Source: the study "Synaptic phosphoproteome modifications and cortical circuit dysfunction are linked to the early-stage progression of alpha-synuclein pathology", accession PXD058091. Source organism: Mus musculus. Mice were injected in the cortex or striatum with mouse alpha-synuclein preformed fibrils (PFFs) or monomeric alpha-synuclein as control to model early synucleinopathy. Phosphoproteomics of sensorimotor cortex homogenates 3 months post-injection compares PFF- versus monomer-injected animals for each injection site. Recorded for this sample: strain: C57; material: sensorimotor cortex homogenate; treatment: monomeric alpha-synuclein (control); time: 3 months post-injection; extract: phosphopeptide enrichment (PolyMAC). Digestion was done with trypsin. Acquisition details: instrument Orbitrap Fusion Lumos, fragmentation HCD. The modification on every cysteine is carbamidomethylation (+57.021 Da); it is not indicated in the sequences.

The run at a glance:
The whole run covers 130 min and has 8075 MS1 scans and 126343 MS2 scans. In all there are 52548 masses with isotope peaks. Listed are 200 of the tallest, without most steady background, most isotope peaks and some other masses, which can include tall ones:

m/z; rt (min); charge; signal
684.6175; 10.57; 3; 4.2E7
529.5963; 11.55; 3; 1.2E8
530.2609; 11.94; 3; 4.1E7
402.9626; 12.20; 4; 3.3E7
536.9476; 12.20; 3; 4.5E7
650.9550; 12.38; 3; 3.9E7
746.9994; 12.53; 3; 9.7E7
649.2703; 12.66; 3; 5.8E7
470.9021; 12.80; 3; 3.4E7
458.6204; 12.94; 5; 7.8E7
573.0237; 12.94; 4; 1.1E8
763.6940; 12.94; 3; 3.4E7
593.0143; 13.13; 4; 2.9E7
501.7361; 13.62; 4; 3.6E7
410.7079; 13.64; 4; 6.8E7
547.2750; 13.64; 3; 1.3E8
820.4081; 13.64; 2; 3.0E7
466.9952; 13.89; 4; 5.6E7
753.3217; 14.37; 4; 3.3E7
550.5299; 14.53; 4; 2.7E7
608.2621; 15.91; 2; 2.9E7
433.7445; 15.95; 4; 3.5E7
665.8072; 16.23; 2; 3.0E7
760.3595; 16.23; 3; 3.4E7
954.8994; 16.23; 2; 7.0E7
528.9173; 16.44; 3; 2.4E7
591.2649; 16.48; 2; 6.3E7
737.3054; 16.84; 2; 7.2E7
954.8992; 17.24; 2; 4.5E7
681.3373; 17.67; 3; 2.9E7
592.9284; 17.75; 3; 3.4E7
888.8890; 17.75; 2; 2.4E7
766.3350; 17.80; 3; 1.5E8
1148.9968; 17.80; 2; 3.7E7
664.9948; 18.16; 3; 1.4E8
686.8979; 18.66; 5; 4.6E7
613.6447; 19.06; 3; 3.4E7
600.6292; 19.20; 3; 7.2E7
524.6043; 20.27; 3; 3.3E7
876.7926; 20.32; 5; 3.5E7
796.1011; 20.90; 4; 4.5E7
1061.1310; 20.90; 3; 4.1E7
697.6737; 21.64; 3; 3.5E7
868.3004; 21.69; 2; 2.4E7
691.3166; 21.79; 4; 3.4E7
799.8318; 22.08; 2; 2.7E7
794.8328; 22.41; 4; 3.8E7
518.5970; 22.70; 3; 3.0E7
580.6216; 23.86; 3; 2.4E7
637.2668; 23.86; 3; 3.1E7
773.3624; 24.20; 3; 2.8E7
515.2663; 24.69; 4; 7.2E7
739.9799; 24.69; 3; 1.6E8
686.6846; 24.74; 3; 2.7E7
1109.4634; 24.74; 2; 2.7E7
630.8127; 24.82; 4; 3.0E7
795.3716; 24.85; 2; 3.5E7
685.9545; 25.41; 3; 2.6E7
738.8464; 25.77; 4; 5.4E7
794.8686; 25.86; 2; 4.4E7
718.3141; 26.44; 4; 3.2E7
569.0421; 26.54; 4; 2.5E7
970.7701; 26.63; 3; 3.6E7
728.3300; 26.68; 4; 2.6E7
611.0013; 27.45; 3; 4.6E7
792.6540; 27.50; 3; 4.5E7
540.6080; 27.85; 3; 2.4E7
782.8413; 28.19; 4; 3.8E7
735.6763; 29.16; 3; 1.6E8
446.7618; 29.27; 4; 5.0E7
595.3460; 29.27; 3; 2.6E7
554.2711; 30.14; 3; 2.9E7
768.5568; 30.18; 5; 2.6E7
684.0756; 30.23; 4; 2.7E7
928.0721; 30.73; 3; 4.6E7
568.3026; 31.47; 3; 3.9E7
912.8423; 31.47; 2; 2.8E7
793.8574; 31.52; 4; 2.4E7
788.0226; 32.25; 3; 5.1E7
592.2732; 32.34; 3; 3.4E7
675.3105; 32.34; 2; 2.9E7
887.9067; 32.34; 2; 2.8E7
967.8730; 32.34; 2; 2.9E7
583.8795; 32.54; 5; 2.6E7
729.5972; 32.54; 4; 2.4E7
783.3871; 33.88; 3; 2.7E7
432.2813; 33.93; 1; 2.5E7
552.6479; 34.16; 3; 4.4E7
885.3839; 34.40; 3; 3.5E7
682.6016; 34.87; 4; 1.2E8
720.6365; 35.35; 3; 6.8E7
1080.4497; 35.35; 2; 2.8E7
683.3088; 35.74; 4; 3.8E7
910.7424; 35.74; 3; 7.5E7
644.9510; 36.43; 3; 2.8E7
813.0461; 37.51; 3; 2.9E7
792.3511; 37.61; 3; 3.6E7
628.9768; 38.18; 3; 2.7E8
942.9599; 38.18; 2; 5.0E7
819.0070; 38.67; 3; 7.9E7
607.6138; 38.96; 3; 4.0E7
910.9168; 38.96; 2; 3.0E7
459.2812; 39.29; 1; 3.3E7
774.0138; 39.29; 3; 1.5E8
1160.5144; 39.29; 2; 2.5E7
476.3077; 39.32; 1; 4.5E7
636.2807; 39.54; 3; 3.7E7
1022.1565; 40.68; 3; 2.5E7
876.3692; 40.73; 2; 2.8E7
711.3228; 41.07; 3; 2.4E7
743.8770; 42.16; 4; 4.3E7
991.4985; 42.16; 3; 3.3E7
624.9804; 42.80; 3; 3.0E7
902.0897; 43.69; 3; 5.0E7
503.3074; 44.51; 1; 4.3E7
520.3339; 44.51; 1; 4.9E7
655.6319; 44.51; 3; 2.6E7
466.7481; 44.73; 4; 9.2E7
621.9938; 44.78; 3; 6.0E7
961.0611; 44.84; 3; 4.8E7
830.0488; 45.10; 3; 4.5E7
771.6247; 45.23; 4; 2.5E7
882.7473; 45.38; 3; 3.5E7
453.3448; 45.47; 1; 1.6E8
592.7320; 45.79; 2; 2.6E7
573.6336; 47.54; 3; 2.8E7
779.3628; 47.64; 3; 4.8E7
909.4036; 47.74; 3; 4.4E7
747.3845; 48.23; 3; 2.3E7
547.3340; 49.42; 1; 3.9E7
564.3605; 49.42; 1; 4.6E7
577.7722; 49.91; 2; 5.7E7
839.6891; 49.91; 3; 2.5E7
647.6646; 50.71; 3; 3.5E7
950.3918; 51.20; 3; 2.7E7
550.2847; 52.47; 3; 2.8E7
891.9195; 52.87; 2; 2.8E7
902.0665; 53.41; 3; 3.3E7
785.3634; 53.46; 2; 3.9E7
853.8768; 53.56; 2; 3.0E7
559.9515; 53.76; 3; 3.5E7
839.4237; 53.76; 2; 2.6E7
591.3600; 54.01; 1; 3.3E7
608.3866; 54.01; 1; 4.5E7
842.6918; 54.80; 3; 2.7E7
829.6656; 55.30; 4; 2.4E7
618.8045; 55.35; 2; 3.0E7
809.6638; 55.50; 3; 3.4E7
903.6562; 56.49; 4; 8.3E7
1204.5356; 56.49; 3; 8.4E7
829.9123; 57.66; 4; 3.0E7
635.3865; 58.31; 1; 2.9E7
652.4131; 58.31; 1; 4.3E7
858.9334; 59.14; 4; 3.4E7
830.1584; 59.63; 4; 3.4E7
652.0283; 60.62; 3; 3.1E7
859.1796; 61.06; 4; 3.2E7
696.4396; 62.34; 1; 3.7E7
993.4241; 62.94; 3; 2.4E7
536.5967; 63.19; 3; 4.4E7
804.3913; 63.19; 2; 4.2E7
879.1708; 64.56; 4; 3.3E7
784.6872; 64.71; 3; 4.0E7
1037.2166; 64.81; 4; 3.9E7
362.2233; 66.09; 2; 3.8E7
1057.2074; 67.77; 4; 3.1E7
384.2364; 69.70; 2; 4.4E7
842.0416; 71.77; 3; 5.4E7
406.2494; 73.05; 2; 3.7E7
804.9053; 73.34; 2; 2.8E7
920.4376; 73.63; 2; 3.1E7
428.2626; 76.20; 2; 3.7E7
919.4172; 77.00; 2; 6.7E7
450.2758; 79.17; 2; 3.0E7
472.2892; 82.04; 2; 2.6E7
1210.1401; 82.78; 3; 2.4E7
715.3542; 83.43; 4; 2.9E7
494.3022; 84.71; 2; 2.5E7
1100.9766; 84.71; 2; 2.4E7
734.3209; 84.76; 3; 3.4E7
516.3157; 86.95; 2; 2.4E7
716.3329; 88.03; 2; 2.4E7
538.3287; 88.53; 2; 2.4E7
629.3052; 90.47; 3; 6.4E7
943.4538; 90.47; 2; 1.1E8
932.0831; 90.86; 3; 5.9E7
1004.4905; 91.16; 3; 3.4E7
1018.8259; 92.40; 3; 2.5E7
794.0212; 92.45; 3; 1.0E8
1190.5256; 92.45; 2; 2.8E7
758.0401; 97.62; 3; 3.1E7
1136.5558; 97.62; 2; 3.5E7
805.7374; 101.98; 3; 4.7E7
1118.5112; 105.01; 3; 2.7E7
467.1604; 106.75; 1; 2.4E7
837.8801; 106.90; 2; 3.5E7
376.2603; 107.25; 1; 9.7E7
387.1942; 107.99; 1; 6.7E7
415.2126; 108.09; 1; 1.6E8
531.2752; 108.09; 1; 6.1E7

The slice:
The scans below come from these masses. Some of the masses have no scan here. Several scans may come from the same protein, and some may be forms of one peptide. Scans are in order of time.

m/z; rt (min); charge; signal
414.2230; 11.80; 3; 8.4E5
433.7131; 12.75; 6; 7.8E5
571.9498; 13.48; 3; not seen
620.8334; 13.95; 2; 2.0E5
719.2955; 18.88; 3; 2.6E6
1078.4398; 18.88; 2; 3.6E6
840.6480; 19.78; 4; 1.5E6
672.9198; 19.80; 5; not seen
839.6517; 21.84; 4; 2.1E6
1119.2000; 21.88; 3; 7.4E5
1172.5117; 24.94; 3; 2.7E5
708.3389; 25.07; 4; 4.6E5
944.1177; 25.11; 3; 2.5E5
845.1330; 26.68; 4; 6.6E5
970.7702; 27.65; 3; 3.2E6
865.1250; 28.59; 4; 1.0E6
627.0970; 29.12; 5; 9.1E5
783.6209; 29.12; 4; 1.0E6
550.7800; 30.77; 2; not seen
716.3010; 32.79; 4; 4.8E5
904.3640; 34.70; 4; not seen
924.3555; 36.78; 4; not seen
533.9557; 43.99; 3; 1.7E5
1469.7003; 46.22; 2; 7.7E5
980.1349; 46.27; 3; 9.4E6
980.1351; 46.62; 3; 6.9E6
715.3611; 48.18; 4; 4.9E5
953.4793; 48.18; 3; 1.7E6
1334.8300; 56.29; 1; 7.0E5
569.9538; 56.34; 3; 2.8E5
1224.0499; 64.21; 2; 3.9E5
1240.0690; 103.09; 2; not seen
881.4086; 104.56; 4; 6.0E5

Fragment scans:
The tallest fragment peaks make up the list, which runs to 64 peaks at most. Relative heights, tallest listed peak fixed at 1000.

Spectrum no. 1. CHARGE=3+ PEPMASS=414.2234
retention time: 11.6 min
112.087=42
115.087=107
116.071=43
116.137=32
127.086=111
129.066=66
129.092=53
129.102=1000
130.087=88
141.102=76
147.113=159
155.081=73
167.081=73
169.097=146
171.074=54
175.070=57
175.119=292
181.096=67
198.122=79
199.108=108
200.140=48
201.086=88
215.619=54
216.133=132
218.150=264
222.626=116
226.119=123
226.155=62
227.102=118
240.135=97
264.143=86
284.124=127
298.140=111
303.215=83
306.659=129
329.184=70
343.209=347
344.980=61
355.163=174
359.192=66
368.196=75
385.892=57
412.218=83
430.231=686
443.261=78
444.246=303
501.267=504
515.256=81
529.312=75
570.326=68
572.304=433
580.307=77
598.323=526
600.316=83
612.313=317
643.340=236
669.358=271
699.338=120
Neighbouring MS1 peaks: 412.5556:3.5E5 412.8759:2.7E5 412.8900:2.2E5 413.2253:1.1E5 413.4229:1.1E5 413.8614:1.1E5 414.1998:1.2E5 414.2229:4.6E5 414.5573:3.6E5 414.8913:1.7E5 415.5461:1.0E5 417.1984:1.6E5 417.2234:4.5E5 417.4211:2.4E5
Shortlist:
1. KTEAPAAAGPEAK | 99%
Protein: Brain acid soluble protein 1 (Basp1, Q91XV3)
Marked peaks:
internal-GP-28 127.086
internal-AG 129.066
y1-18 129.102
y1-17 130.087
internal-AP-28 141.102
y1 147.113
internal-GP 155.081
internal-AP 169.097
internal-PE-28 199.108
y2-18 200.140
internal-EA 201.086
b4(2+) 215.619
y2 218.150
y4(2+) 222.626
internal-AGP 226.119
internal-PE 227.102
internal-APA 240.135
b5(2+) 264.143
internal-GPE 284.124
internal-EAP 298.140
y3-18 329.184
internal-AGPE 355.163
b3 359.192
internal-PAAAG 368.196
b4-18 412.218
b4 430.231
y4 444.246
y5 501.267
a6 570.326
y6 572.304
b6-18 580.307
b6 598.323
y7 643.340
b7 669.358

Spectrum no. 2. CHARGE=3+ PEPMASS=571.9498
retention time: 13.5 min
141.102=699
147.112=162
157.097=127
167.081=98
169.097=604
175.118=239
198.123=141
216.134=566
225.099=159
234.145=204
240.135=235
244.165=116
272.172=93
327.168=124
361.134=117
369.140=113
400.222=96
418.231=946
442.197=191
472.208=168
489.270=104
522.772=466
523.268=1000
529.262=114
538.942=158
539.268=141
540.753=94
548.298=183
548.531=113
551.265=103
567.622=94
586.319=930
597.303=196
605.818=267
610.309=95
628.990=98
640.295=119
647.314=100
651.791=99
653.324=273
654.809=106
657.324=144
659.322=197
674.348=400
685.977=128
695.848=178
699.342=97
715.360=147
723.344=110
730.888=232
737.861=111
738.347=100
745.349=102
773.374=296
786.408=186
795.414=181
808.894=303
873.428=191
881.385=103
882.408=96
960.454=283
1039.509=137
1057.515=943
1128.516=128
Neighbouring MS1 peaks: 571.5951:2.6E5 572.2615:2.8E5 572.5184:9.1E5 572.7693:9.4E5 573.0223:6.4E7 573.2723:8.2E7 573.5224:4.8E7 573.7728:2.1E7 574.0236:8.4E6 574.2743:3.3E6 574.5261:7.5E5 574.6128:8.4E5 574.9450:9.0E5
Shortlist:
1. PAASDSKPSSAEPAPSSK | 99%
Protein: Brain acid soluble protein 1 (Basp1, Q91XV3)
Marked peaks:
a2 141.102
y1 147.112
b2 169.097
y2-18 216.134
y2 234.145
b3 240.135
b4 327.168
internal-ASDS 361.134
y4-18 400.222
y4 418.231
b5 442.197
internal-PSSAE 472.208
y5 489.270
y11(2+) 529.262
y6 586.319
b7-17 640.295
b7 657.324
y7 715.360
y15(2+) 737.861
y16(2+) 773.374
y8 786.408
y17(2+) 808.894
y9 873.428
y10 960.454
y11-18 1039.509
y11 1057.515
b12 1128.516

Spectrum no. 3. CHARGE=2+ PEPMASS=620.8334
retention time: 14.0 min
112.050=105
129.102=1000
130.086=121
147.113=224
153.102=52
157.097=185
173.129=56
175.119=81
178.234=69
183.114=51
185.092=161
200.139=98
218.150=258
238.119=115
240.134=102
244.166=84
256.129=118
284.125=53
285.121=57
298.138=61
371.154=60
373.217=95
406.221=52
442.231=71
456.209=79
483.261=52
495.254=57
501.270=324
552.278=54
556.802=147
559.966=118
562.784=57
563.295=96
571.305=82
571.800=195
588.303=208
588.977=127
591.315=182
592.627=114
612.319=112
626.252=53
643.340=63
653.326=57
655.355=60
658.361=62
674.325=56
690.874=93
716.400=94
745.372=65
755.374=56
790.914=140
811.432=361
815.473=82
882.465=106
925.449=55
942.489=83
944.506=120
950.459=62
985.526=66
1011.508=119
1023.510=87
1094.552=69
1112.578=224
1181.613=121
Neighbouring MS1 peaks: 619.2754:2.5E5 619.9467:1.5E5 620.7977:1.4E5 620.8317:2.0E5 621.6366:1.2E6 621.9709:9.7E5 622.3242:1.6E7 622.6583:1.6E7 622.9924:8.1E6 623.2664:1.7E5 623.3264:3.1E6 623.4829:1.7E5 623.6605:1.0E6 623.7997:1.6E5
Same neutral mass as scan 1, at another charge, but 2 min later. Shared peaks include that scan's y1, y2, y5 and y7.
Shortlist:
1. KTEAPAAAGPEAK | 99%
Protein: Brain acid soluble protein 1 (Basp1, Q91XV3)
Marked peaks:
y1-18 129.102
y1-17 130.086
y1 147.113
y2-18 200.139
y2 218.150
internal-APA 240.134
internal-GPE 284.125
internal-EAP 298.138
y9(2+) 406.221
y5-18 483.261
y5 501.270
prec-17(2+) 612.319
y7 643.340
y9 811.432
y10 882.465
y11 1011.508
b11 1023.510
b12 1094.552

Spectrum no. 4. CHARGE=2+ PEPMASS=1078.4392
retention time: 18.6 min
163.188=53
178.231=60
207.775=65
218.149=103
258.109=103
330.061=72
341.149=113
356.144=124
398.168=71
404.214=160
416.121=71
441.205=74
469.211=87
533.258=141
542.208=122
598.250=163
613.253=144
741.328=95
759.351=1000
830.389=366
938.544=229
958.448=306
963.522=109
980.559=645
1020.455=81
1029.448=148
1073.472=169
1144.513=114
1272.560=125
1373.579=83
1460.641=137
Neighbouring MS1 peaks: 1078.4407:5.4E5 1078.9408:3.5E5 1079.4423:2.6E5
Shortlist:
1. AGEAS[+79.9663]AESTGAADGAAPEEGEAK | 98%
Protein: Brain acid soluble protein 1 (Basp1, Q91XV3)
Marked peaks:
y2 218.149
b3 258.109
internal-PEE 356.144
b5-98 398.168
y4 404.214
y5 533.258
internal-PEEGE 542.208
b7-98 598.250
y7 759.351
y8 830.389
y10 958.448
prec-98(2+) 1029.448
y11 1073.472
y12 1144.513
y14 1272.560
y16 1460.641

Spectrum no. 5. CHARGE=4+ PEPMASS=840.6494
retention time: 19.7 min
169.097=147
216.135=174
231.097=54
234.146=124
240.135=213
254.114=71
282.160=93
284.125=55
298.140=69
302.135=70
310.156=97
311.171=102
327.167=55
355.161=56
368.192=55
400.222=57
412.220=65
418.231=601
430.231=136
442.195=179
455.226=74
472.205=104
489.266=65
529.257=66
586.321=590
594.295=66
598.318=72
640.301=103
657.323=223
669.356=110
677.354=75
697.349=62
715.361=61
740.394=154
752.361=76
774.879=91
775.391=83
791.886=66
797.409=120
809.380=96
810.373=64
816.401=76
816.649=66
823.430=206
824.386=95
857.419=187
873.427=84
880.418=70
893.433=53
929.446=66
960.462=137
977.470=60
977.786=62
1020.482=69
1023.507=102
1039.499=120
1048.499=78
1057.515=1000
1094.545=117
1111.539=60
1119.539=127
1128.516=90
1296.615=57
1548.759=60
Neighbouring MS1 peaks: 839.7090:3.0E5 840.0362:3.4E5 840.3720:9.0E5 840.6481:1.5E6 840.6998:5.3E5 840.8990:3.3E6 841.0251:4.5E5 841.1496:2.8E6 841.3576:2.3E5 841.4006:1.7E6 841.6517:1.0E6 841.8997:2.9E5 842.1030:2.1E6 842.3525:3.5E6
Compared with scan 2, the neutral mass is about 1645.74 Da heavier. Recurring here: that scan's y4, y5, y6, y7, y9, y10, y11 and y11(2+).
Shortlist:
1. KTEAPAAAGPEAKS[+79.9663]DAAPAASDSKPSSAEPAPSSK | 98%
Protein: Brain acid soluble protein 1 (Basp1, Q91XV3)
Marked peaks:
internal-AP 169.097
y2-18 216.135
internal-TE 231.097
y2 234.146
internal-APA 240.135
internal-GPE 284.125
internal-EAP 298.140
internal-TEA 302.135
internal-APAA 311.171
internal-PAAS 327.167
internal-AGPE 355.161
internal-PAAAG 368.192
y4-18 400.222
b4-18 412.220
y4 418.231
b4 430.231
internal-PAASD 442.195
internal-PSSAE 472.205
y5 489.266
y11(2+) 529.257
y6 586.321
b6 598.318
b7 669.356
y7-18 697.349
y7 715.361
b8 740.394
b17-98(2+) 774.879
b9 797.409
y18(2+) 857.419
y9 873.427
y10 960.462
y22-98(2+) 1020.482
b11 1023.507
y11-18 1039.499
y11 1057.515
b12 1094.545
b17-98 1548.759

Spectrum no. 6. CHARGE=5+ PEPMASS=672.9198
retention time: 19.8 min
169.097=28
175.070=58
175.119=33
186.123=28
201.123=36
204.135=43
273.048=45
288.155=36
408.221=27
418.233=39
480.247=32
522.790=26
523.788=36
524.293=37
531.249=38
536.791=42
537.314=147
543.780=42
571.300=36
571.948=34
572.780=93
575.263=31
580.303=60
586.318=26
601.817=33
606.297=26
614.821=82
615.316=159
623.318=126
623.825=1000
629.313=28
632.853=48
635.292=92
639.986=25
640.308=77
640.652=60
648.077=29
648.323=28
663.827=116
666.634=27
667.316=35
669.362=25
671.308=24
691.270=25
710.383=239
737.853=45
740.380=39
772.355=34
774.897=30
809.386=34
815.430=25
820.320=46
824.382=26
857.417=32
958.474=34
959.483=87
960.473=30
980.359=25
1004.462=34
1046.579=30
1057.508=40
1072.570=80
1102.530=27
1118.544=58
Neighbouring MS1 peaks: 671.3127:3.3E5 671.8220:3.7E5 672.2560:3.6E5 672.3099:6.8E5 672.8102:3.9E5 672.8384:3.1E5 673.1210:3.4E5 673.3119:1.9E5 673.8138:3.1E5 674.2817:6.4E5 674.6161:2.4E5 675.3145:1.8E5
Shortlist:
1. KTEAPAAAGPEAKS[+79.9663]DAAPAASDSKPSSAEPAPSSK selected as M+1 | 60%
Protein: Brain acid soluble protein 1 (Basp1, Q91XV3), if the peptide is right
Marked peaks:
b13(3+) 408.221
y4 418.233
y18(3+) 571.948
b6-18 580.303
y6 586.318
b7 669.362
y15(2+) 737.853
b8 740.380
b17-98(2+) 774.897
y18(2+) 857.417
y10 960.473
y11 1057.508

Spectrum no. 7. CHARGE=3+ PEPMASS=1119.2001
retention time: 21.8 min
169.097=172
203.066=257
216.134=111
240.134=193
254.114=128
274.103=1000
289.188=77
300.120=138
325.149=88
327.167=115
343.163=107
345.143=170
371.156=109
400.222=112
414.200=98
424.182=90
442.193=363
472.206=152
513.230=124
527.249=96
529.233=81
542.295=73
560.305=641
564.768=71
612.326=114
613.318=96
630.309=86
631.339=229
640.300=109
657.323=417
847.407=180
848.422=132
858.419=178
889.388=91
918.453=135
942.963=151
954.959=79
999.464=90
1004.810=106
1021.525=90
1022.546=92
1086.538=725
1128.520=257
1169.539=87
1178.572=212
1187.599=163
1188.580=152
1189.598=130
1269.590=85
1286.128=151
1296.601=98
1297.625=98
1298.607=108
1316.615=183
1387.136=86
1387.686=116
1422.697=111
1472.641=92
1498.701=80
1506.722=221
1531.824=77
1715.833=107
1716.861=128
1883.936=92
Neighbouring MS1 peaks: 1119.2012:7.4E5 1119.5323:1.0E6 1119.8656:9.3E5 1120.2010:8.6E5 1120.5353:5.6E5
Shortlist:
1. SDAAPAASDSKPSSAEPAPSSKETPAASEAPSSAAK | 90%
Protein: Brain acid soluble protein 1 (Basp1, Q91XV3)
Marked peaks:
internal-AP 169.097
b2 203.066
internal-SK 216.134
internal-AAP 240.134
b3 274.103
y3 289.188
internal-PAAS 327.167
internal-PSSA 343.163
b4 345.143
internal-SKPS 400.222
a5 414.200
b5-18 424.182
b5 442.193
internal-PSSAE 472.206
b6 513.230
internal-PAASEA 527.249
y6-18 542.295
y6 560.305
internal-PSSKET 630.309
y7 631.339
y9 847.407
y18(2+) 858.419
y10 918.453
y12 1086.538
y25-17(2+) 1169.539
y13 1187.599
b28(2+) 1298.607
y14 1316.615
b16 1472.641
y18 1715.833
y20 1883.936

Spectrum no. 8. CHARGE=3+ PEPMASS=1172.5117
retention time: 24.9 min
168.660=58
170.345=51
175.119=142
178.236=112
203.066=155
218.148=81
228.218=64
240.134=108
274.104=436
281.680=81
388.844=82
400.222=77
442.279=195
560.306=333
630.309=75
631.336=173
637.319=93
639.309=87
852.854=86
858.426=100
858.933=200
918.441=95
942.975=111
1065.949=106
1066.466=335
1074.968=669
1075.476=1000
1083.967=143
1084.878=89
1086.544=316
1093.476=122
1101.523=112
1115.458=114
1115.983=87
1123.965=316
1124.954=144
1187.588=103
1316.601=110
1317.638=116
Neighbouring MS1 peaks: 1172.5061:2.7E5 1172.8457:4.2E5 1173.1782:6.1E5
Shortlist:
1. SDAAPAASDS[+79.9663]KPSS[+79.9663]AEPAPSSKETPAASEAPSSAAK | 10%
2. SDAAPAASDSKPS[+79.9663]S[+79.9663]AEPAPSSKETPAASEAPSSAAK | 10%
3. SDAAPAASDS[+79.9663]KPS[+79.9663]SAEPAPSSKETPAASEAPSSAAK | 10%
4. SDAAPAAS[+79.9663]DSKPS[+79.9663]SAEPAPSSKETPAASEAPSSAAK | 10%
Protein: Brain acid soluble protein 1 (Basp1, Q91XV3), if the peptide is right
Marked peaks, assuming the first:
b2 203.066
y2 218.148
internal-AAP 240.134
b3 274.104
y6 560.306
internal-PSSKET 630.309
y7 631.336
y18(2+) 858.426
y18(2+) M+1 858.933
y10 918.441
y12 1086.544
b23-98(2+) 1115.983
y13 1187.588
y27-98(2+) 1316.601

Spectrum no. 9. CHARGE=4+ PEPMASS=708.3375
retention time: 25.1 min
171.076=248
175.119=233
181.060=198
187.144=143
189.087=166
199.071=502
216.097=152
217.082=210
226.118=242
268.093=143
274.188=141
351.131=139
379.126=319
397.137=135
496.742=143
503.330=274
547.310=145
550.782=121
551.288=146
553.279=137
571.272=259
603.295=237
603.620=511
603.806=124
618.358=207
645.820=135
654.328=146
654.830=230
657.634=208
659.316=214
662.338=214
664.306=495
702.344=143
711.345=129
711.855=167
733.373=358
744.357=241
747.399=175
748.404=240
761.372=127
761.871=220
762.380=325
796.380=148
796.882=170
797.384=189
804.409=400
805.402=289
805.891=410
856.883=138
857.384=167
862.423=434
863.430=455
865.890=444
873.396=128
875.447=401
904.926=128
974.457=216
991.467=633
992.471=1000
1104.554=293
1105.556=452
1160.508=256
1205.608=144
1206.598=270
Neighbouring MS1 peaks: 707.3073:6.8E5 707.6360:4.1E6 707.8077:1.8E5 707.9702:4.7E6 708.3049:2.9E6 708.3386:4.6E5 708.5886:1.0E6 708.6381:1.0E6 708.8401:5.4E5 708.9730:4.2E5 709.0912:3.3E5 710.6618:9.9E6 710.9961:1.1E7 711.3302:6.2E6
Shortlist:
1. KAEGAGTEEEGTPKESEPQAAADATEVK | 90%
Protein: Brain acid soluble protein 1 (Basp1, Q91XV3)
Marked peaks:
y5 547.310
y11(2+) 550.782
y11(2+) M+1 551.288
y6 662.338
y7 733.373
b8 744.357
y8 804.409
b17-18(2+) 856.883
b17-17(2+) 857.384
b17(2+) 865.890
b9 873.396
y9 875.447
b12 1160.508

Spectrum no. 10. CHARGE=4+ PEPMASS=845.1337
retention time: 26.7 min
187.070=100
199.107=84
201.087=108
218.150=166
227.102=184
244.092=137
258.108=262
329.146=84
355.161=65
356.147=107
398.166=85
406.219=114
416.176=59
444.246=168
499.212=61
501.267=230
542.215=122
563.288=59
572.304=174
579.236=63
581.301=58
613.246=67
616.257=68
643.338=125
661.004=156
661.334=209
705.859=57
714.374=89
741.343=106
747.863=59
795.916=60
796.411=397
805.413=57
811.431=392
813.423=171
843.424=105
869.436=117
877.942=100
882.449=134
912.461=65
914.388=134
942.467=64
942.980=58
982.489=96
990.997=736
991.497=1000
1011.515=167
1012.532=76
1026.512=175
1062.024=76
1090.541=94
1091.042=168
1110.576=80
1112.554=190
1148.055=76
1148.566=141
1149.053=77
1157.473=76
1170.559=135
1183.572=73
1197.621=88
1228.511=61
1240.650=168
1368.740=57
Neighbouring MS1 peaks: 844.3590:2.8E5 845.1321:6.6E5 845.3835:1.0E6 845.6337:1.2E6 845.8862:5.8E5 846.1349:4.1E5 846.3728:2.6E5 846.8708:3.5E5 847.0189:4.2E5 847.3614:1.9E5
Compared with scan 3, the neutral mass is about 2136.85 Da heavier. Recurring here: scan 3's y2, y5, y7, y9, y9(2+) and y11.
Shortlist:
1. AGEASAES[+79.9663]TGAADGAAPEEGEAKKTEAPAAAGPEAK | 60%
2. AGEASAEST[+79.9663]GAADGAAPEEGEAKKTEAPAAAGPEAK | 35%
Protein: Brain acid soluble protein 1 (Basp1, Q91XV3)
Marked peaks, assuming the first:
internal-GE 187.070
internal-PE-28 199.107
internal-EA 201.087
y2 218.150
internal-PE 227.102
internal-ADG 244.092
b3 258.108
b4 329.146
internal-AGPE 355.161
internal-PEE 356.147
b5-18 398.166
y9(2+) 406.219
b5 416.176
y4 444.246
y5 501.267
y6 572.304
internal-PEEGEA 613.246
b7 616.257
y7 643.338
y20(3+) 661.004
y20(3+) M+1 661.334
y8 714.374
y9 811.431
y17(2+) 813.423
y18-17(2+) 869.436
y18(2+) 877.942
b11-98 914.388
y19(2+) 942.467
y20-17(2+) 982.489
y20(2+) 990.997
y20(2+) M+1 991.497
y11 1011.515
y21(2+) 1026.512
y22(2+) 1062.024
y23(2+) 1090.541
y23(2+) M+1 1091.042
y12 1112.554
y24(2+) 1148.055
y24(2+) M+1 1148.566
b14-98 1157.473
y25(2+) 1183.572
b15-98 1228.511
y13 1240.650
y14 1368.740

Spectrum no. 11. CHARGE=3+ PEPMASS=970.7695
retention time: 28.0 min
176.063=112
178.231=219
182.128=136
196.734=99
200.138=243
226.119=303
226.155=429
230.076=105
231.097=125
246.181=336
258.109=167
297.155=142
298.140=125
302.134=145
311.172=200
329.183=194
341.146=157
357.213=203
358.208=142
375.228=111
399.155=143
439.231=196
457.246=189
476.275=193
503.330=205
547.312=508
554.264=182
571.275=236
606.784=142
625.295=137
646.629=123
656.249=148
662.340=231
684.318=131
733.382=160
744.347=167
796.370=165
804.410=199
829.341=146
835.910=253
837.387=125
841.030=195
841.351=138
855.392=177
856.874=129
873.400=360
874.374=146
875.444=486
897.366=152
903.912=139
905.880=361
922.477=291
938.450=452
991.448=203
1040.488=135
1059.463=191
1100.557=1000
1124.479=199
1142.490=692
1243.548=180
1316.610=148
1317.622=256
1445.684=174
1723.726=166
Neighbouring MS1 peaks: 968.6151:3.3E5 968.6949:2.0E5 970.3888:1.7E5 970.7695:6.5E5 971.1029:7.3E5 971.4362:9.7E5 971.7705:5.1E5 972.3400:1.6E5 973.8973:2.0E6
Compared with scan 9, this peptide measures about 79.97 Da heavier. The peaks in common include that scan's b8, b9, y5, y6, y7, y8 and y9. Shifted by that mass, divided by the ion's charge: scan 9's b17(2+) to 905.880.
Shortlist:
1. KAEGAGTEEEGT[+79.9663]PKESEPQAAADATEVK | 98%
Protein: Brain acid soluble protein 1 (Basp1, Q91XV3)
Marked peaks:
b2-18 182.128
b2 200.138
internal-PQ 226.119
internal-PK 226.155
internal-TE 231.097
y2 246.181
internal-AEG 258.109
internal-PQA 297.155
internal-ATE 302.134
b3-18 311.172
b3 329.183
y3-18 357.213
y3 375.228
b5-18 439.231
b5 457.246
y4 476.275
y5 547.312
internal-PKESE 571.275
y12-17(2+) 606.784
y6 662.340
b14-98(2+) 684.318
y7 733.382
b8 744.347
y8 804.410
y16(2+) 835.910
b16(2+) 841.351
b9-18 855.392
b17-98(2+) 856.874
b9 873.400
y9 875.444
b17-17(2+) 897.366
b17(2+) 905.880
b21-98(2+) 1040.488
b11 1059.463
y11 1100.557
b12-98 1142.490
y13 1316.610
y14 1445.684

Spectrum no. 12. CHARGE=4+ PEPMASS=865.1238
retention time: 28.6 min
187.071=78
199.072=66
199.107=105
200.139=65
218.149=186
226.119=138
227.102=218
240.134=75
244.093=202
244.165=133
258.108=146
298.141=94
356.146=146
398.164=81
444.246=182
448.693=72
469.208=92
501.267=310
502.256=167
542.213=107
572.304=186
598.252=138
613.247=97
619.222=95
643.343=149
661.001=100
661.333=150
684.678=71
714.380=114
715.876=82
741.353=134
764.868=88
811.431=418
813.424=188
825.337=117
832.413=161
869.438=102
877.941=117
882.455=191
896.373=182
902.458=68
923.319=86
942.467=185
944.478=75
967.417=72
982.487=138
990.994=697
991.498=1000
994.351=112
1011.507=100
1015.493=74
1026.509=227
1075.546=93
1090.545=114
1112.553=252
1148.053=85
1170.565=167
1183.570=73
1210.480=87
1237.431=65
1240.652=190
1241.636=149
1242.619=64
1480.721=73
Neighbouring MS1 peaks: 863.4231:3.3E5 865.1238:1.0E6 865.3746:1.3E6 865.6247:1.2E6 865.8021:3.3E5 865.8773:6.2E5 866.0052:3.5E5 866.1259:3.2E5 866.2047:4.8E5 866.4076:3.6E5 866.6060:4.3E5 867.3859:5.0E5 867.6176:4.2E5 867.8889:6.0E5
Shortlist:
1. AGEAS[+79.9663]AES[+79.9663]TGAADGAAPEEGEAKKTEAPAAAGPEAK | 50%
2. AGEAS[+79.9663]AEST[+79.9663]GAADGAAPEEGEAKKTEAPAAAGPEAK | 35%
3. AGEASAES[+79.9663]T[+79.9663]GAADGAAPEEGEAKKTEAPAAAGPEAK | 10%
Protein: Brain acid soluble protein 1 (Basp1, Q91XV3)
Marked peaks, assuming the first:
internal-GE 187.071
internal-PE-28 199.107
y2-18 200.139
y2 218.149
internal-AGP 226.119
internal-PE 227.102
internal-AAP 240.134
internal-ADG 244.093
b3 258.108
internal-APE 298.141
internal-PEE 356.146
b5-98 398.164
y4 444.246
b6-98 469.208
y5 501.267
y6 572.304
b7-98 598.252
internal-PEEGEA 613.247
y7 643.343
y20(3+) 661.001
y20(3+) M+1 661.333
y21(3+) 684.678
y8 714.380
y9 811.431
y17(2+) 813.424
y18-17(2+) 869.438
y18(2+) 877.941
y10 882.455
b10-98 923.319
y19(2+) 942.467
y20-17(2+) 982.487
y20(2+) 990.994
y20(2+) M+1 991.498
b11-98 994.351
y11 1011.507
y21(2+) 1026.509
y23(2+) 1090.545
y12 1112.553
y24(2+) 1148.053
y25(2+) 1183.570
b14-98 1237.431
y13 1240.652

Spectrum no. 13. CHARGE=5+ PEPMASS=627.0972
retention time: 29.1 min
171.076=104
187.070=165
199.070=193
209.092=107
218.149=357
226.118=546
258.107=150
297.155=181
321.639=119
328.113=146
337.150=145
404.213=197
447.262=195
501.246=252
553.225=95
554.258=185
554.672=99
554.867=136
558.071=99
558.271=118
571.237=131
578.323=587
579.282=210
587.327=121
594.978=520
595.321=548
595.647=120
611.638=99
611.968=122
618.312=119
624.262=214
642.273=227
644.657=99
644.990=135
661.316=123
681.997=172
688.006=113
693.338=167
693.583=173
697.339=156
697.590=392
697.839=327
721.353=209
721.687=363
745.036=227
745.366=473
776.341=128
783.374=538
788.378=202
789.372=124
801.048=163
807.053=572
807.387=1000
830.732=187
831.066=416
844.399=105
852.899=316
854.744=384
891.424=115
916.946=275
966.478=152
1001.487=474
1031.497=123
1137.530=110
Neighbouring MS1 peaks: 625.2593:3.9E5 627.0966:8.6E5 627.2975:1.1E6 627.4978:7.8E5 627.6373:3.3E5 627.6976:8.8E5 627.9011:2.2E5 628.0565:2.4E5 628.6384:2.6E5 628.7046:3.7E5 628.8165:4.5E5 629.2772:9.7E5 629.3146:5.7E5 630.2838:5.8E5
Shortlist:
1. ESEPQAAADATEVKESTEEKPKDAADGEAK | 99%
Protein: Brain acid soluble protein 1 (Basp1, Q91XV3)
Marked peaks:
b2-18 199.070
y2 218.149
internal-AAD 258.107
internal-PQA 297.155
b3-18 328.113
y4 404.213
y10(2+) 501.246
b5-18 553.225
internal-PQAAAD 554.258
y27(5+) 558.071
y27(5+) M+1 558.271
b5 571.237
y17(3+) 611.638
y17(3+) M+1 611.968
b6-18 624.262
b6 642.273
y18(3+) 644.657
y18(3+) M+1 644.990
y7 661.316
y20(3+) 721.353
y20(3+) M+1 721.687
y21(3+) 745.036
y21(3+) M+1 745.366
y8 776.341
y22(3+) 783.374
y15(2+) 788.378
y23(3+) 807.053
y23(3+) M+1 807.387
y24(3+) 830.732
y24(3+) M+1 831.066
y16(2+) 852.899
y17(2+) 916.946
y18(2+) 966.478
y10 1001.487

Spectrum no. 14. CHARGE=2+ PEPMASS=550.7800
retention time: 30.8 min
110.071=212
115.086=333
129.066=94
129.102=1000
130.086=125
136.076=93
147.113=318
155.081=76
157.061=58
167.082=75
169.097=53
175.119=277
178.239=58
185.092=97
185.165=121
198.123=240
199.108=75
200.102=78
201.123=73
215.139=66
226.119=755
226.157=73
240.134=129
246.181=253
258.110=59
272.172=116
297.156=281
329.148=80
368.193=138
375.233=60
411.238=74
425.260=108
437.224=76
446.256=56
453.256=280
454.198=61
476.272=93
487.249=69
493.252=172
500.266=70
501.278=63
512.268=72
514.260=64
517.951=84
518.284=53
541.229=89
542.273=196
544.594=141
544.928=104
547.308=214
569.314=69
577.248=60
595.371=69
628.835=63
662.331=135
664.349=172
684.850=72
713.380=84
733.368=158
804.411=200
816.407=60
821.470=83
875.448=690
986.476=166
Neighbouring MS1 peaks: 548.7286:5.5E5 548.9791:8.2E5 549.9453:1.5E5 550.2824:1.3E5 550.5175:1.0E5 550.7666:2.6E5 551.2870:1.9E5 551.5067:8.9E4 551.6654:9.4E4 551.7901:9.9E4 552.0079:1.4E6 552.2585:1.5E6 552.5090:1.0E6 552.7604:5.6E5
Relative to scan 9, the neutral mass is about 1729.78 Da lighter. Recurring here: scan 9's y5, y6, y7, y8 and y9.
Shortlist:
1. PQAAADATEVK | 99%
Protein: Brain acid soluble protein 1 (Basp1, Q91XV3)
Marked peaks:
y1-18 129.102
y1-17 130.086
y1 147.113
a2 198.123
internal-QA 200.102
b2 226.119
y2 246.181
internal-AAD 258.110
b3 297.156
internal-AAAD 329.148
b4 368.193
y4 476.272
y10-18(2+) 493.252
prec-17(2+) 542.273
y5 547.308
y6 662.331
y7 733.368
y8 804.411
y9 875.448
y10-17 986.476

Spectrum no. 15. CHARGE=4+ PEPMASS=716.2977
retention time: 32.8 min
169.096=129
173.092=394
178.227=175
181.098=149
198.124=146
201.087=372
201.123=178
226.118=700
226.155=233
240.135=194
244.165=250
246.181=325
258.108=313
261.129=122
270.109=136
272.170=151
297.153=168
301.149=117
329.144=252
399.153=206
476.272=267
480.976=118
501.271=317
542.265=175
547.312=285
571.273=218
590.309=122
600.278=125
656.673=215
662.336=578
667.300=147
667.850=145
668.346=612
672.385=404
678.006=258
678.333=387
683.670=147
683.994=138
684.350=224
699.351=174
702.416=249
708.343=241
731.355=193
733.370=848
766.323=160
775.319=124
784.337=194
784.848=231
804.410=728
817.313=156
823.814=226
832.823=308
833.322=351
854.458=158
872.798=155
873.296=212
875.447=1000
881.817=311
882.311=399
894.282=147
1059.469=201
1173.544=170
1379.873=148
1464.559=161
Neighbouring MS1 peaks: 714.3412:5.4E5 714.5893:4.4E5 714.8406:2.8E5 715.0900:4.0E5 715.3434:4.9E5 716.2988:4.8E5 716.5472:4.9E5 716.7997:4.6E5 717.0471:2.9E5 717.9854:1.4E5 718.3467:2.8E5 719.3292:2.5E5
Relative to scan 11, this peptide measures about 48.12 Da lighter. The peaks in common include scan 11's y2, y4, y5, y6, y7, y8 and y9. Moved by the same mass, divided by the ion's charge: that scan's b17(2+) to 881.817 (b16(2+) here).
Shortlist:
1. AEGAGTEEEGT[+79.9663]PKES[+79.9663]EPQAAADATEVK | 50%
2. AEGAGT[+79.9663]EEEGT[+79.9663]PKESEPQAAADATEVK | 30%
3. AEGAGT[+79.9663]EEEGTPKES[+79.9663]EPQAAADATEVK | 10%
Protein: Brain acid soluble protein 1 (Basp1, Q91XV3)
Marked peaks, assuming the first:
a2 173.092
b2 201.087
y2 246.181
b3 258.108
internal-PQA 297.153
a4 301.149
b4 329.144
y4 476.272
y11-17(2+) 542.265
y5 547.312
y6 662.336
y7 733.370
y8 804.410
b16-98(2+) 832.823
b16-98(2+) M+1 833.322
b16-18(2+) 872.798
b16-17(2+) 873.296
y9 875.447
b16(2+) 881.817
b16(2+) M+1 882.311

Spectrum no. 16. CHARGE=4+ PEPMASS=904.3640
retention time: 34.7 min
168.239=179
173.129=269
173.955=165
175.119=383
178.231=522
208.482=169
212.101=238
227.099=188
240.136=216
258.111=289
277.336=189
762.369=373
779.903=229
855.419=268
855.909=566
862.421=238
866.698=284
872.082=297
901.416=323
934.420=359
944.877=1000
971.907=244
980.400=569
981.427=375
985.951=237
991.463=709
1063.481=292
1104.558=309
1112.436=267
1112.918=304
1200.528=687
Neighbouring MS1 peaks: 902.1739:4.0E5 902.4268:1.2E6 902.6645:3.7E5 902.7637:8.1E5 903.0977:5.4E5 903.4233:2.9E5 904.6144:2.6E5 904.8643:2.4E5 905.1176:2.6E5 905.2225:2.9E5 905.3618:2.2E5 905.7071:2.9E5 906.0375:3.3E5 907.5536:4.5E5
Shortlist:
1. TPT[+79.9663]PLMANDSTETSEAGEEEEDHEGDSENKER | 25%
2. T[+79.9663]PTPLMANDSTETSEAGEEEEDHEGDSENKER | 15%
3. TPTPLMANDS[+79.9663]TETSEAGEEEEDHEGDSENKER | 5%
Protein: Synaptic vesicle membrane protein VAT-1 homolog-like (Vat1l, Q80TB8), if the peptide is right
Marked peaks, assuming the first:
y1 175.119
internal-EAG 258.111
y6 762.369
y8 934.420
y16(2+) 944.877
y17(2+) 980.400
y9 1063.481
y10 1200.528

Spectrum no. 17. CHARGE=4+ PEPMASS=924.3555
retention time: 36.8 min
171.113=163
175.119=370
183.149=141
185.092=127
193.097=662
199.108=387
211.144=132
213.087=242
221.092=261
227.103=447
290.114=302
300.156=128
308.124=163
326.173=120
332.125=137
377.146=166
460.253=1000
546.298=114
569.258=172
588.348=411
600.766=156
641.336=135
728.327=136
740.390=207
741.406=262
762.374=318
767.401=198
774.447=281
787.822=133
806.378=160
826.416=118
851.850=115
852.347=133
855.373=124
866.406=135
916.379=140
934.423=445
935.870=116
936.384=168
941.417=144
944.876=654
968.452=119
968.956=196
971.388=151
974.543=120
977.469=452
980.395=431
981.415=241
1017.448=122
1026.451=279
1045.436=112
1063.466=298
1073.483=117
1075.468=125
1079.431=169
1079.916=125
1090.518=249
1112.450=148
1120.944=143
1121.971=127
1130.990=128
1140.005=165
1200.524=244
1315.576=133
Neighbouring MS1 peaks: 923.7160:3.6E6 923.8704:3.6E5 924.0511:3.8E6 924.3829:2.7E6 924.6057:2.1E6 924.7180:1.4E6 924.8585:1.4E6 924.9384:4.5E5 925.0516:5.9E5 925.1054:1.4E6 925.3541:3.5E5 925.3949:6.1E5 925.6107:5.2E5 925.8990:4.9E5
Shortlist:
1. TPTPLMANDS[+79.9663]TETS[+79.9663]EAGEEEEDHEGDSENKER | 35%
2. TPTPLMANDST[+79.9663]ETS[+79.9663]EAGEEEEDHEGDSENKER | 25%
3. TPTPLMANDSTET[+79.9663]S[+79.9663]EAGEEEEDHEGDSENKER | 20%
4. TPTPLMANDS[+79.9663]TET[+79.9663]SEAGEEEEDHEGDSENKER | 10%
Protein: Synaptic vesicle membrane protein VAT-1 homolog-like (Vat1l, Q80TB8)
Marked peaks, assuming the first:
a2 171.113
y1 175.119
b2 199.108
b3 300.156
y4 546.298
y10(2+) 600.766
b6 641.336
y6 762.374
b8 826.416
y14(2+) 851.850
y14(2+) M+1 852.347
y8 934.423
y16-18(2+) 935.870
y16(2+) 944.876
y17-18(2+) 971.388
y17(2+) 980.395
y9 1063.466
y19-98(2+) 1079.431
y10 1200.524

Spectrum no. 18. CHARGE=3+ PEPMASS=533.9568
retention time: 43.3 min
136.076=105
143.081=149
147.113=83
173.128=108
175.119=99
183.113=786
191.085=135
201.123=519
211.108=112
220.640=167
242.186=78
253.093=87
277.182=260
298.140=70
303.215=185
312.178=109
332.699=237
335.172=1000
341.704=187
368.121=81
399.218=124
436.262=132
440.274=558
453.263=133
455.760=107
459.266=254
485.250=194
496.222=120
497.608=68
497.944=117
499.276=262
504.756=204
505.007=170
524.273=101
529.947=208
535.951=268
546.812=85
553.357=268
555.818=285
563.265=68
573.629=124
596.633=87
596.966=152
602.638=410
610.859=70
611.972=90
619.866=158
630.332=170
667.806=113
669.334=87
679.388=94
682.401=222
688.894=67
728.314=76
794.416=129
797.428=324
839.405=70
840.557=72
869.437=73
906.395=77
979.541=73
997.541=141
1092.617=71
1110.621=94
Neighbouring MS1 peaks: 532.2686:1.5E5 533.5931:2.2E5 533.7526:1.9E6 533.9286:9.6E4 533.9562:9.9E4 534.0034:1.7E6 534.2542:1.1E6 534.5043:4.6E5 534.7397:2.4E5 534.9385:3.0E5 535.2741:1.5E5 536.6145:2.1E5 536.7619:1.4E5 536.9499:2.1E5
Shortlist: no confident match

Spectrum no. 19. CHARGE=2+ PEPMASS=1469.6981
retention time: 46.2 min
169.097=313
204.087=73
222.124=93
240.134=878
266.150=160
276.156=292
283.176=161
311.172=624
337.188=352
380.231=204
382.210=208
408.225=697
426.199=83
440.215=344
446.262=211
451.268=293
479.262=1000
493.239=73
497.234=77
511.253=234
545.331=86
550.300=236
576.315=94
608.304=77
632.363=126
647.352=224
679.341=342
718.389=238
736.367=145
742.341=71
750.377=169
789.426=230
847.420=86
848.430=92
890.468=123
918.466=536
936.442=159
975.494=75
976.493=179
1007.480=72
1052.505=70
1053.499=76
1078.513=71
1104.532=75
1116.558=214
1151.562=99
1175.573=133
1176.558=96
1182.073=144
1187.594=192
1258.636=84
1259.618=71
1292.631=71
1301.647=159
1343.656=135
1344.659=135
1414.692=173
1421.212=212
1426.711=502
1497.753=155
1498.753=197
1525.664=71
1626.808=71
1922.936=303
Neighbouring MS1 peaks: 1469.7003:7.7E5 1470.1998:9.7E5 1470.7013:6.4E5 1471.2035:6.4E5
Shortlist:
1. APAPAAPAAAEPQAEAPAAAAS[+79.9663]SEQSVAVKE | 90%
2. APAPAAPAAAEPQAEAPAAAASS[+79.9663]EQSVAVKE | 5%
Protein: Brain acid soluble protein 1 (Basp1, Q91XV3)
Marked peaks, assuming the first:
b2 169.097
b3-18 222.124
b3 240.134
internal-PAP 266.150
y2 276.156
internal-APAA 311.172
b4 337.188
a5 380.231
internal-PAAAA 382.210
b5 408.225
internal-AEPQ 426.199
internal-PAAAE 440.215
y4 446.262
a6 451.268
b6 479.262
internal-PQAEA 497.234
y5 545.331
b7 576.315
y6 632.363
b8 647.352
b9 718.389
b10 789.426
a11 890.468
b11 918.466
y9 976.493
y11-98 1116.558
y12-98 1187.594
y13-98 1258.636
b15 1343.656
b15 M+1 1344.659
b16 1414.692
y15-98 1426.711
y16-98 1497.753
y16-98 M+1 1498.753
y17-98 1626.808
y20-98 1922.936

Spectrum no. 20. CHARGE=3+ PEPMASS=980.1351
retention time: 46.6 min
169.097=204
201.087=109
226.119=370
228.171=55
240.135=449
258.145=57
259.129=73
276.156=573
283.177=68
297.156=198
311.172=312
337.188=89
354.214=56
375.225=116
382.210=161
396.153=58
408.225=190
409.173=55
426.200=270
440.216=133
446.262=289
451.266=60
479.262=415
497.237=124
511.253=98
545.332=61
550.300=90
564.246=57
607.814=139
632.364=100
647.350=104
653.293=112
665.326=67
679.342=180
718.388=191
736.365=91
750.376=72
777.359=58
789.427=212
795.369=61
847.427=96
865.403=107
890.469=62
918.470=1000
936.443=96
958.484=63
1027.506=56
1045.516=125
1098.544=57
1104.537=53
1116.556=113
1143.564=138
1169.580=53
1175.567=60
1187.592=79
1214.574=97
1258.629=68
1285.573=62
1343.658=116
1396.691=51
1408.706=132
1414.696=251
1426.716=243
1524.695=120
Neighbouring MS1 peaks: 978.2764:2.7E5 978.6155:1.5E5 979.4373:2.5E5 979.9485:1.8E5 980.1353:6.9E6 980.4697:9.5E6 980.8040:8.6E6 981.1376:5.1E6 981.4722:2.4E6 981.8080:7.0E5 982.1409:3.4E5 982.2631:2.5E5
The same neutral mass as scan 19, at another charge and at about the same time. A modification may sit on another residue here, which would move the fragments between the two sites. The peaks in common include that scan's b10, b11, b15, b16, y2, y4, y5 and y6.
Shortlist:
1. APAPAAPAAAEPQAEAPAAAASS[+79.9663]EQSVAVKE | 80%
2. APAPAAPAAAEPQAEAPAAAAS[+79.9663]SEQSVAVKE | 15%
Protein: Brain acid soluble protein 1 (Basp1, Q91XV3)
Marked peaks, assuming the first:
b2 169.097
internal-AE 201.087
internal-PQ 226.119
internal-VK 228.171
b3 240.135
y2-18 258.145
y2-17 259.129
y2 276.156
internal-PQA 297.156
internal-APAA 311.172
b4 337.188
y3 375.225
internal-PAAAA 382.210
b5 408.225
internal-AEPQ 426.200
internal-PAAAE 440.216
y4 446.262
a6 451.266
b6 479.262
internal-PQAEA 497.237
y5 545.332
y6 632.364
b8 647.350
b9 718.388
b10 789.427
a11 890.469
b11 918.470
y9-98 958.484
y10-98 1045.516
y11-98 1116.556
y12-98 1187.592
y13-98 1258.629
y12 1285.573
b15 1343.658
b16-18 1396.691
b16 1414.696
y15-98 1426.716
y15 1524.695

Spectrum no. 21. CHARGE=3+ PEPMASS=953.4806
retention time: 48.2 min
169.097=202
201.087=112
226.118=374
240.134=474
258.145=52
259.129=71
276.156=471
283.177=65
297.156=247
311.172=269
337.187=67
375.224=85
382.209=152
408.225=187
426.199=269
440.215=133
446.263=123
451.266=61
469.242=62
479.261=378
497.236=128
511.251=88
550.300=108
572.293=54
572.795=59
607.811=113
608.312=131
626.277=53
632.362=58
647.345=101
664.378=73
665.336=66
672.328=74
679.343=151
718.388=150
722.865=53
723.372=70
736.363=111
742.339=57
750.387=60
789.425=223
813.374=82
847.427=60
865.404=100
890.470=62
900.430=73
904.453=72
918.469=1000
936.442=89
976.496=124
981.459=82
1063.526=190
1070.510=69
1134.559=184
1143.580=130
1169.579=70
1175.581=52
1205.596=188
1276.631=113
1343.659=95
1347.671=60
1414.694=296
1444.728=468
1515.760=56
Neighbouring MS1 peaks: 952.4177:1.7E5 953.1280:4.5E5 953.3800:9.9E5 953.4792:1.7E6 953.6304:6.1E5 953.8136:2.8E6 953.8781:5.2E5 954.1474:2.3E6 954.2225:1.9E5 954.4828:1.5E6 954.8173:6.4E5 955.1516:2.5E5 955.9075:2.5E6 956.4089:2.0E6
Relative to scan 19, this peptide measures about 79.96 Da lighter. The peaks in common include that scan's b10, b11, b15, b16, y2, y4, y6 and y9.
Shortlist:
1. APAPAAPAAAEPQAEAPAAAASSEQSVAVKE | 98%
Protein: Brain acid soluble protein 1 (Basp1, Q91XV3)
Marked peaks:
b2 169.097
internal-AE 201.087
internal-PQ 226.118
b3 240.134
y2-18 258.145
y2-17 259.129
y2 276.156
internal-PQA 297.156
internal-APAA 311.172
b4 337.187
y3 375.224
internal-PAAAA 382.209
b5 408.225
internal-AEPQ 426.199
internal-PAAAE 440.215
y4 446.263
a6 451.266
internal-PAAAAS 469.242
b6 479.261
internal-PQAEA 497.236
y6 632.362
b8 647.345
y14-18(2+) 665.336
b9 718.388
y15(2+) 722.865
y15(2+) M+1 723.372
b10 789.425
a11 890.470
b11 918.469
y9 976.496
y10 1063.526
y11 1134.559
b13 1143.580
y12 1205.596
y13 1276.631
b15 1343.659
y14 1347.671
b16 1414.694
y15 1444.728
y16 1515.760

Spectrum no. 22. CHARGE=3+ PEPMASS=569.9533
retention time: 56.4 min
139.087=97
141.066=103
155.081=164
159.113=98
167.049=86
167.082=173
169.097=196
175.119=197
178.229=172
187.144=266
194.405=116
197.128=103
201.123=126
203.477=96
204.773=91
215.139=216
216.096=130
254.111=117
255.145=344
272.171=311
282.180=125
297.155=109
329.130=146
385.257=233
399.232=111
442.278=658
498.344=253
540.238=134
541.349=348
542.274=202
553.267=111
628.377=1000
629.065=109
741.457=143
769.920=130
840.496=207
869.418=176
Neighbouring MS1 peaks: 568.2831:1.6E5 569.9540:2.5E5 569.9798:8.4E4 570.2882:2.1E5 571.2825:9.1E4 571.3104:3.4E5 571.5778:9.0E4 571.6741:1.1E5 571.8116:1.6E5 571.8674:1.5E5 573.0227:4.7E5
Shortlist:
1. S[+79.9663]NSKDIQNLSVGLPR | 55%
2. SNS[+79.9663]KDIQNLSVGLPR | 40%
Protein: Cyclin-dependent kinase-like 5 (Cdkl5, Q3UTQ8)
Marked peaks, assuming the first:
y1 175.119
internal-LS 201.123
y2-17 255.145
y2 272.171
y3 385.257
y4 442.278
y5 541.349
y6 628.377
y7 741.457
b8-98 869.418

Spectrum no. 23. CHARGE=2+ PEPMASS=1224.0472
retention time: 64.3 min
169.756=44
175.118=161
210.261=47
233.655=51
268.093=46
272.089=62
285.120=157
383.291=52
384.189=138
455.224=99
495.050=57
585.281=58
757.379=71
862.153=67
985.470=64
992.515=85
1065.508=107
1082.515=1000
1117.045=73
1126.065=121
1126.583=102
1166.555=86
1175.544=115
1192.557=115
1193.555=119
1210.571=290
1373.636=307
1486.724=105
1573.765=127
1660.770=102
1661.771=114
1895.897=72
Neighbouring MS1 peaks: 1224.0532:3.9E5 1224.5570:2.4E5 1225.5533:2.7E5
Shortlist:
1. SNT[+79.9663]VASFSSLYQPSCQGQLHR | 45%
2. S[+79.9663]NTVASFSSLYQPSCQGQLHR | 25%
3. SNTVAS[+79.9663]FSSLYQPSCQGQLHR | 20%
Protein: Tuberin (Tsc2, Q61037)
Marked peaks, assuming the first:
y1 175.118
b3-98 285.120
b4-98 384.189
b5-98 455.224
y8 985.470
y9 1082.515
y10-18 1192.557
y10-17 1193.555
y10 1210.571
y11 1373.636
y12 1486.724
y13 1573.765
y14 1660.770
y14 M+1 1661.771

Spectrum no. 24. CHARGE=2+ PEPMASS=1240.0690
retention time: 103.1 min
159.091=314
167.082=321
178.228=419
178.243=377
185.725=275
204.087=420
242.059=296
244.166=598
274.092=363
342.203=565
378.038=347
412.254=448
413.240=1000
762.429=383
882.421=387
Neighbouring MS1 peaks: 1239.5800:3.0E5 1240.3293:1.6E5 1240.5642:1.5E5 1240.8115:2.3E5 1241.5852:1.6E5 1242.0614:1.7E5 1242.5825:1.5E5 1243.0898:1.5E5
Shortlist:
1. EVLQEWPLT[+79.9663]T[+79.9663]VKRWAAS[+79.9663]PK | 35%
Protein: Talin-2 (Tln2, Q71LX4), if the peptide is right
Marked peaks:
immonium W 159.091
y2 244.166
b3 342.203
b7 882.421

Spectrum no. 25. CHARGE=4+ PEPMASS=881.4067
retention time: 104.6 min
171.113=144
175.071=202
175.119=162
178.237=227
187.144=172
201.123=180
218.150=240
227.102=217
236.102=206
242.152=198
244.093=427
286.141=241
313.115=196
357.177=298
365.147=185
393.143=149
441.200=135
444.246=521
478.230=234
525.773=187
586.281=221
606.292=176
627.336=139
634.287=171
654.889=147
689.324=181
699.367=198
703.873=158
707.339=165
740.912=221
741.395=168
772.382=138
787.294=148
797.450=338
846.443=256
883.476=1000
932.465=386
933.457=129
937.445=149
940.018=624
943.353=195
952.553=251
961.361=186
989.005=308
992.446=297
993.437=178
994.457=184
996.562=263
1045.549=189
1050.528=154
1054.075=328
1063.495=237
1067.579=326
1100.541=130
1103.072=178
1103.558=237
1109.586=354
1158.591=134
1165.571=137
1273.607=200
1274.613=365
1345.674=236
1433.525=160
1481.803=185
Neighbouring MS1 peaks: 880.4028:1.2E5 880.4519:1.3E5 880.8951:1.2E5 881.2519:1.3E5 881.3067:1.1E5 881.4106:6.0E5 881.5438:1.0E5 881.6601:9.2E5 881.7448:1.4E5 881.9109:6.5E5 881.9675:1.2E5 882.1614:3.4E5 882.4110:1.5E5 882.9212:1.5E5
Shortlist:
1. SSS[+79.9663]S[+79.9663]PELQTLQDILGDLGDKIDIGRLS[+79.9663]PEAK | 30%
2. SSSS[+79.9663]PELQT[+79.9663]LQDILGDLGDKIDIGRLS[+79.9663]PEAK | 20%
3. SSS[+79.9663]SPELQT[+79.9663]LQDILGDLGDKIDIGRLS[+79.9663]PEAK | 15%
4. SS[+79.9663]SS[+79.9663]PELQTLQDILGDLGDKIDIGRLS[+79.9663]PEAK | 5%
Protein: Tuberin (Tsc2, Q61037), if the peptide is right
Marked peaks, assuming the first:
internal-LG 171.113
b2 175.071
y2-17 201.123
y2 218.150
internal-PE 227.102
internal-LQ 242.152
b3-98 244.093
internal-LGD 286.141
internal-LQD 357.177
y4 444.246
y9(2+) 525.773
y12-98(2+) 654.889
y12(2+) 703.873
y14-98(2+) 740.912
y15-98(2+) 797.450
y15(2+) 846.443
y17-98(2+) 883.476
y17(2+) 932.465
y8 937.445
y18-98(2+) 940.018
y9-98 952.553
y18(2+) 989.005
y19-98(2+) 996.562
y19(2+) 1045.549
y9 1050.528
y20-98(2+) 1054.075
y10-98 1067.579
y20(2+) 1103.072
y21-17(2+) 1158.591
y10 1165.571
b12 1433.525

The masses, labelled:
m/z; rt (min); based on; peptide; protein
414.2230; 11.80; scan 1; KTEAPAAAGPEAK; Basp1
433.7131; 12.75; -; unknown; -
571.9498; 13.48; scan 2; PAASDSKPSSAEPAPSSK; Basp1
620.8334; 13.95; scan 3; KTEAPAAAGPEAK; Basp1
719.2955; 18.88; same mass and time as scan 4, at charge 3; AGEAS[+79.9663]AESTGAADGAAPEEGEAK; Basp1
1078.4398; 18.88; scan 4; AGEAS[+79.9663]AESTGAADGAAPEEGEAK; Basp1
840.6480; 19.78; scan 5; KTEAPAAAGPEAKS[+79.9663]DAAPAASDSKPSSAEPAPSSK; Basp1
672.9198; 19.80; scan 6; KTEAPAAAGPEAKS[+79.9663]DAAPAASDSKPSSAEPAPSSK selected as M+1 (uncertain); Basp1, if the peptide is right
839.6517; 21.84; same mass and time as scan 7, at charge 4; SDAAPAASDSKPSSAEPAPSSKETPAASEAPSSAAK; Basp1
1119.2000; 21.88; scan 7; SDAAPAASDSKPSSAEPAPSSKETPAASEAPSSAAK; Basp1
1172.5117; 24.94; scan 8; SDAAPAASDS[+79.9663]KPSS[+79.9663]AEPAPSSKETPAASEAPSSAAK (only a guess); Basp1, if the peptide is right
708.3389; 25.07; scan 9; KAEGAGTEEEGTPKESEPQAAADATEVK; Basp1
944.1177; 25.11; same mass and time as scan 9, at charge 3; KAEGAGTEEEGTPKESEPQAAADATEVK; Basp1
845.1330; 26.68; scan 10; AGEASAES[+79.9663]TGAADGAAPEEGEAKKTEAPAAAGPEAK (site uncertain); Basp1
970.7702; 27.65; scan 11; KAEGAGTEEEGT[+79.9663]PKESEPQAAADATEVK; Basp1
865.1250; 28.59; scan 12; AGEAS[+79.9663]AES[+79.9663]TGAADGAAPEEGEAKKTEAPAAAGPEAK (site uncertain); Basp1
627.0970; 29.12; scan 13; ESEPQAAADATEVKESTEEKPKDAADGEAK; Basp1
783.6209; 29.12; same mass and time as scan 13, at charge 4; ESEPQAAADATEVKESTEEKPKDAADGEAK; Basp1
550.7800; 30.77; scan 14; PQAAADATEVK; Basp1
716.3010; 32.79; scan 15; AEGAGTEEEGT[+79.9663]PKES[+79.9663]EPQAAADATEVK (site uncertain); Basp1
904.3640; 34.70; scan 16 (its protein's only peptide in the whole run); TPT[+79.9663]PLMANDSTETSEAGEEEEDHEGDSENKER (only a guess); Vat1l, if the peptide is right (rests on one peptide)
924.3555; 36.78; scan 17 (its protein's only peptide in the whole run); TPTPLMANDS[+79.9663]TETS[+79.9663]EAGEEEEDHEGDSENKER (site uncertain); Vat1l (rests on one peptide)
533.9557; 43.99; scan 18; unknown; -
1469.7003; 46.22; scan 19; APAPAAPAAAEPQAEAPAAAAS[+79.9663]SEQSVAVKE (site uncertain); Basp1
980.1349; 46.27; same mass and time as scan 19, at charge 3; APAPAAPAAAEPQAEAPAAAAS[+79.9663]SEQSVAVKE (site uncertain); Basp1
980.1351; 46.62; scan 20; APAPAAPAAAEPQAEAPAAAASS[+79.9663]EQSVAVKE (site uncertain); Basp1
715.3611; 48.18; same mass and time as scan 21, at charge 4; APAPAAPAAAEPQAEAPAAAASSEQSVAVKE; Basp1
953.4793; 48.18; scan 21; APAPAAPAAAEPQAEAPAAAASSEQSVAVKE; Basp1
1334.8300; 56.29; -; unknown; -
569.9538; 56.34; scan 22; S[+79.9663]NSKDIQNLSVGLPR (site uncertain); Cdkl5
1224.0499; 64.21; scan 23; SNT[+79.9663]VASFSSLYQPSCQGQLHR (site uncertain); Tsc2
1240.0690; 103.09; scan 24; EVLQEWPLT[+79.9663]T[+79.9663]VKRWAAS[+79.9663]PK (only a guess); Tln2, if the peptide is right
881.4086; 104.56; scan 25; SSS[+79.9663]S[+79.9663]PELQTLQDILGDLGDKIDIGRLS[+79.9663]PEAK (only a guess); Tsc2, if the peptide is right

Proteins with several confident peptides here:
- Scans 1, 2, 3, 4, 5, 7, 9, 10, 11, 12, 13, 14, 15, 19, 20 and 21: 11 peptides of Brain acid soluble protein 1 (Basp1, Q91XV3). These scans cover residues 25-68 and 124-226 of its 226 residues. Scans 6 and 8 may belong here too.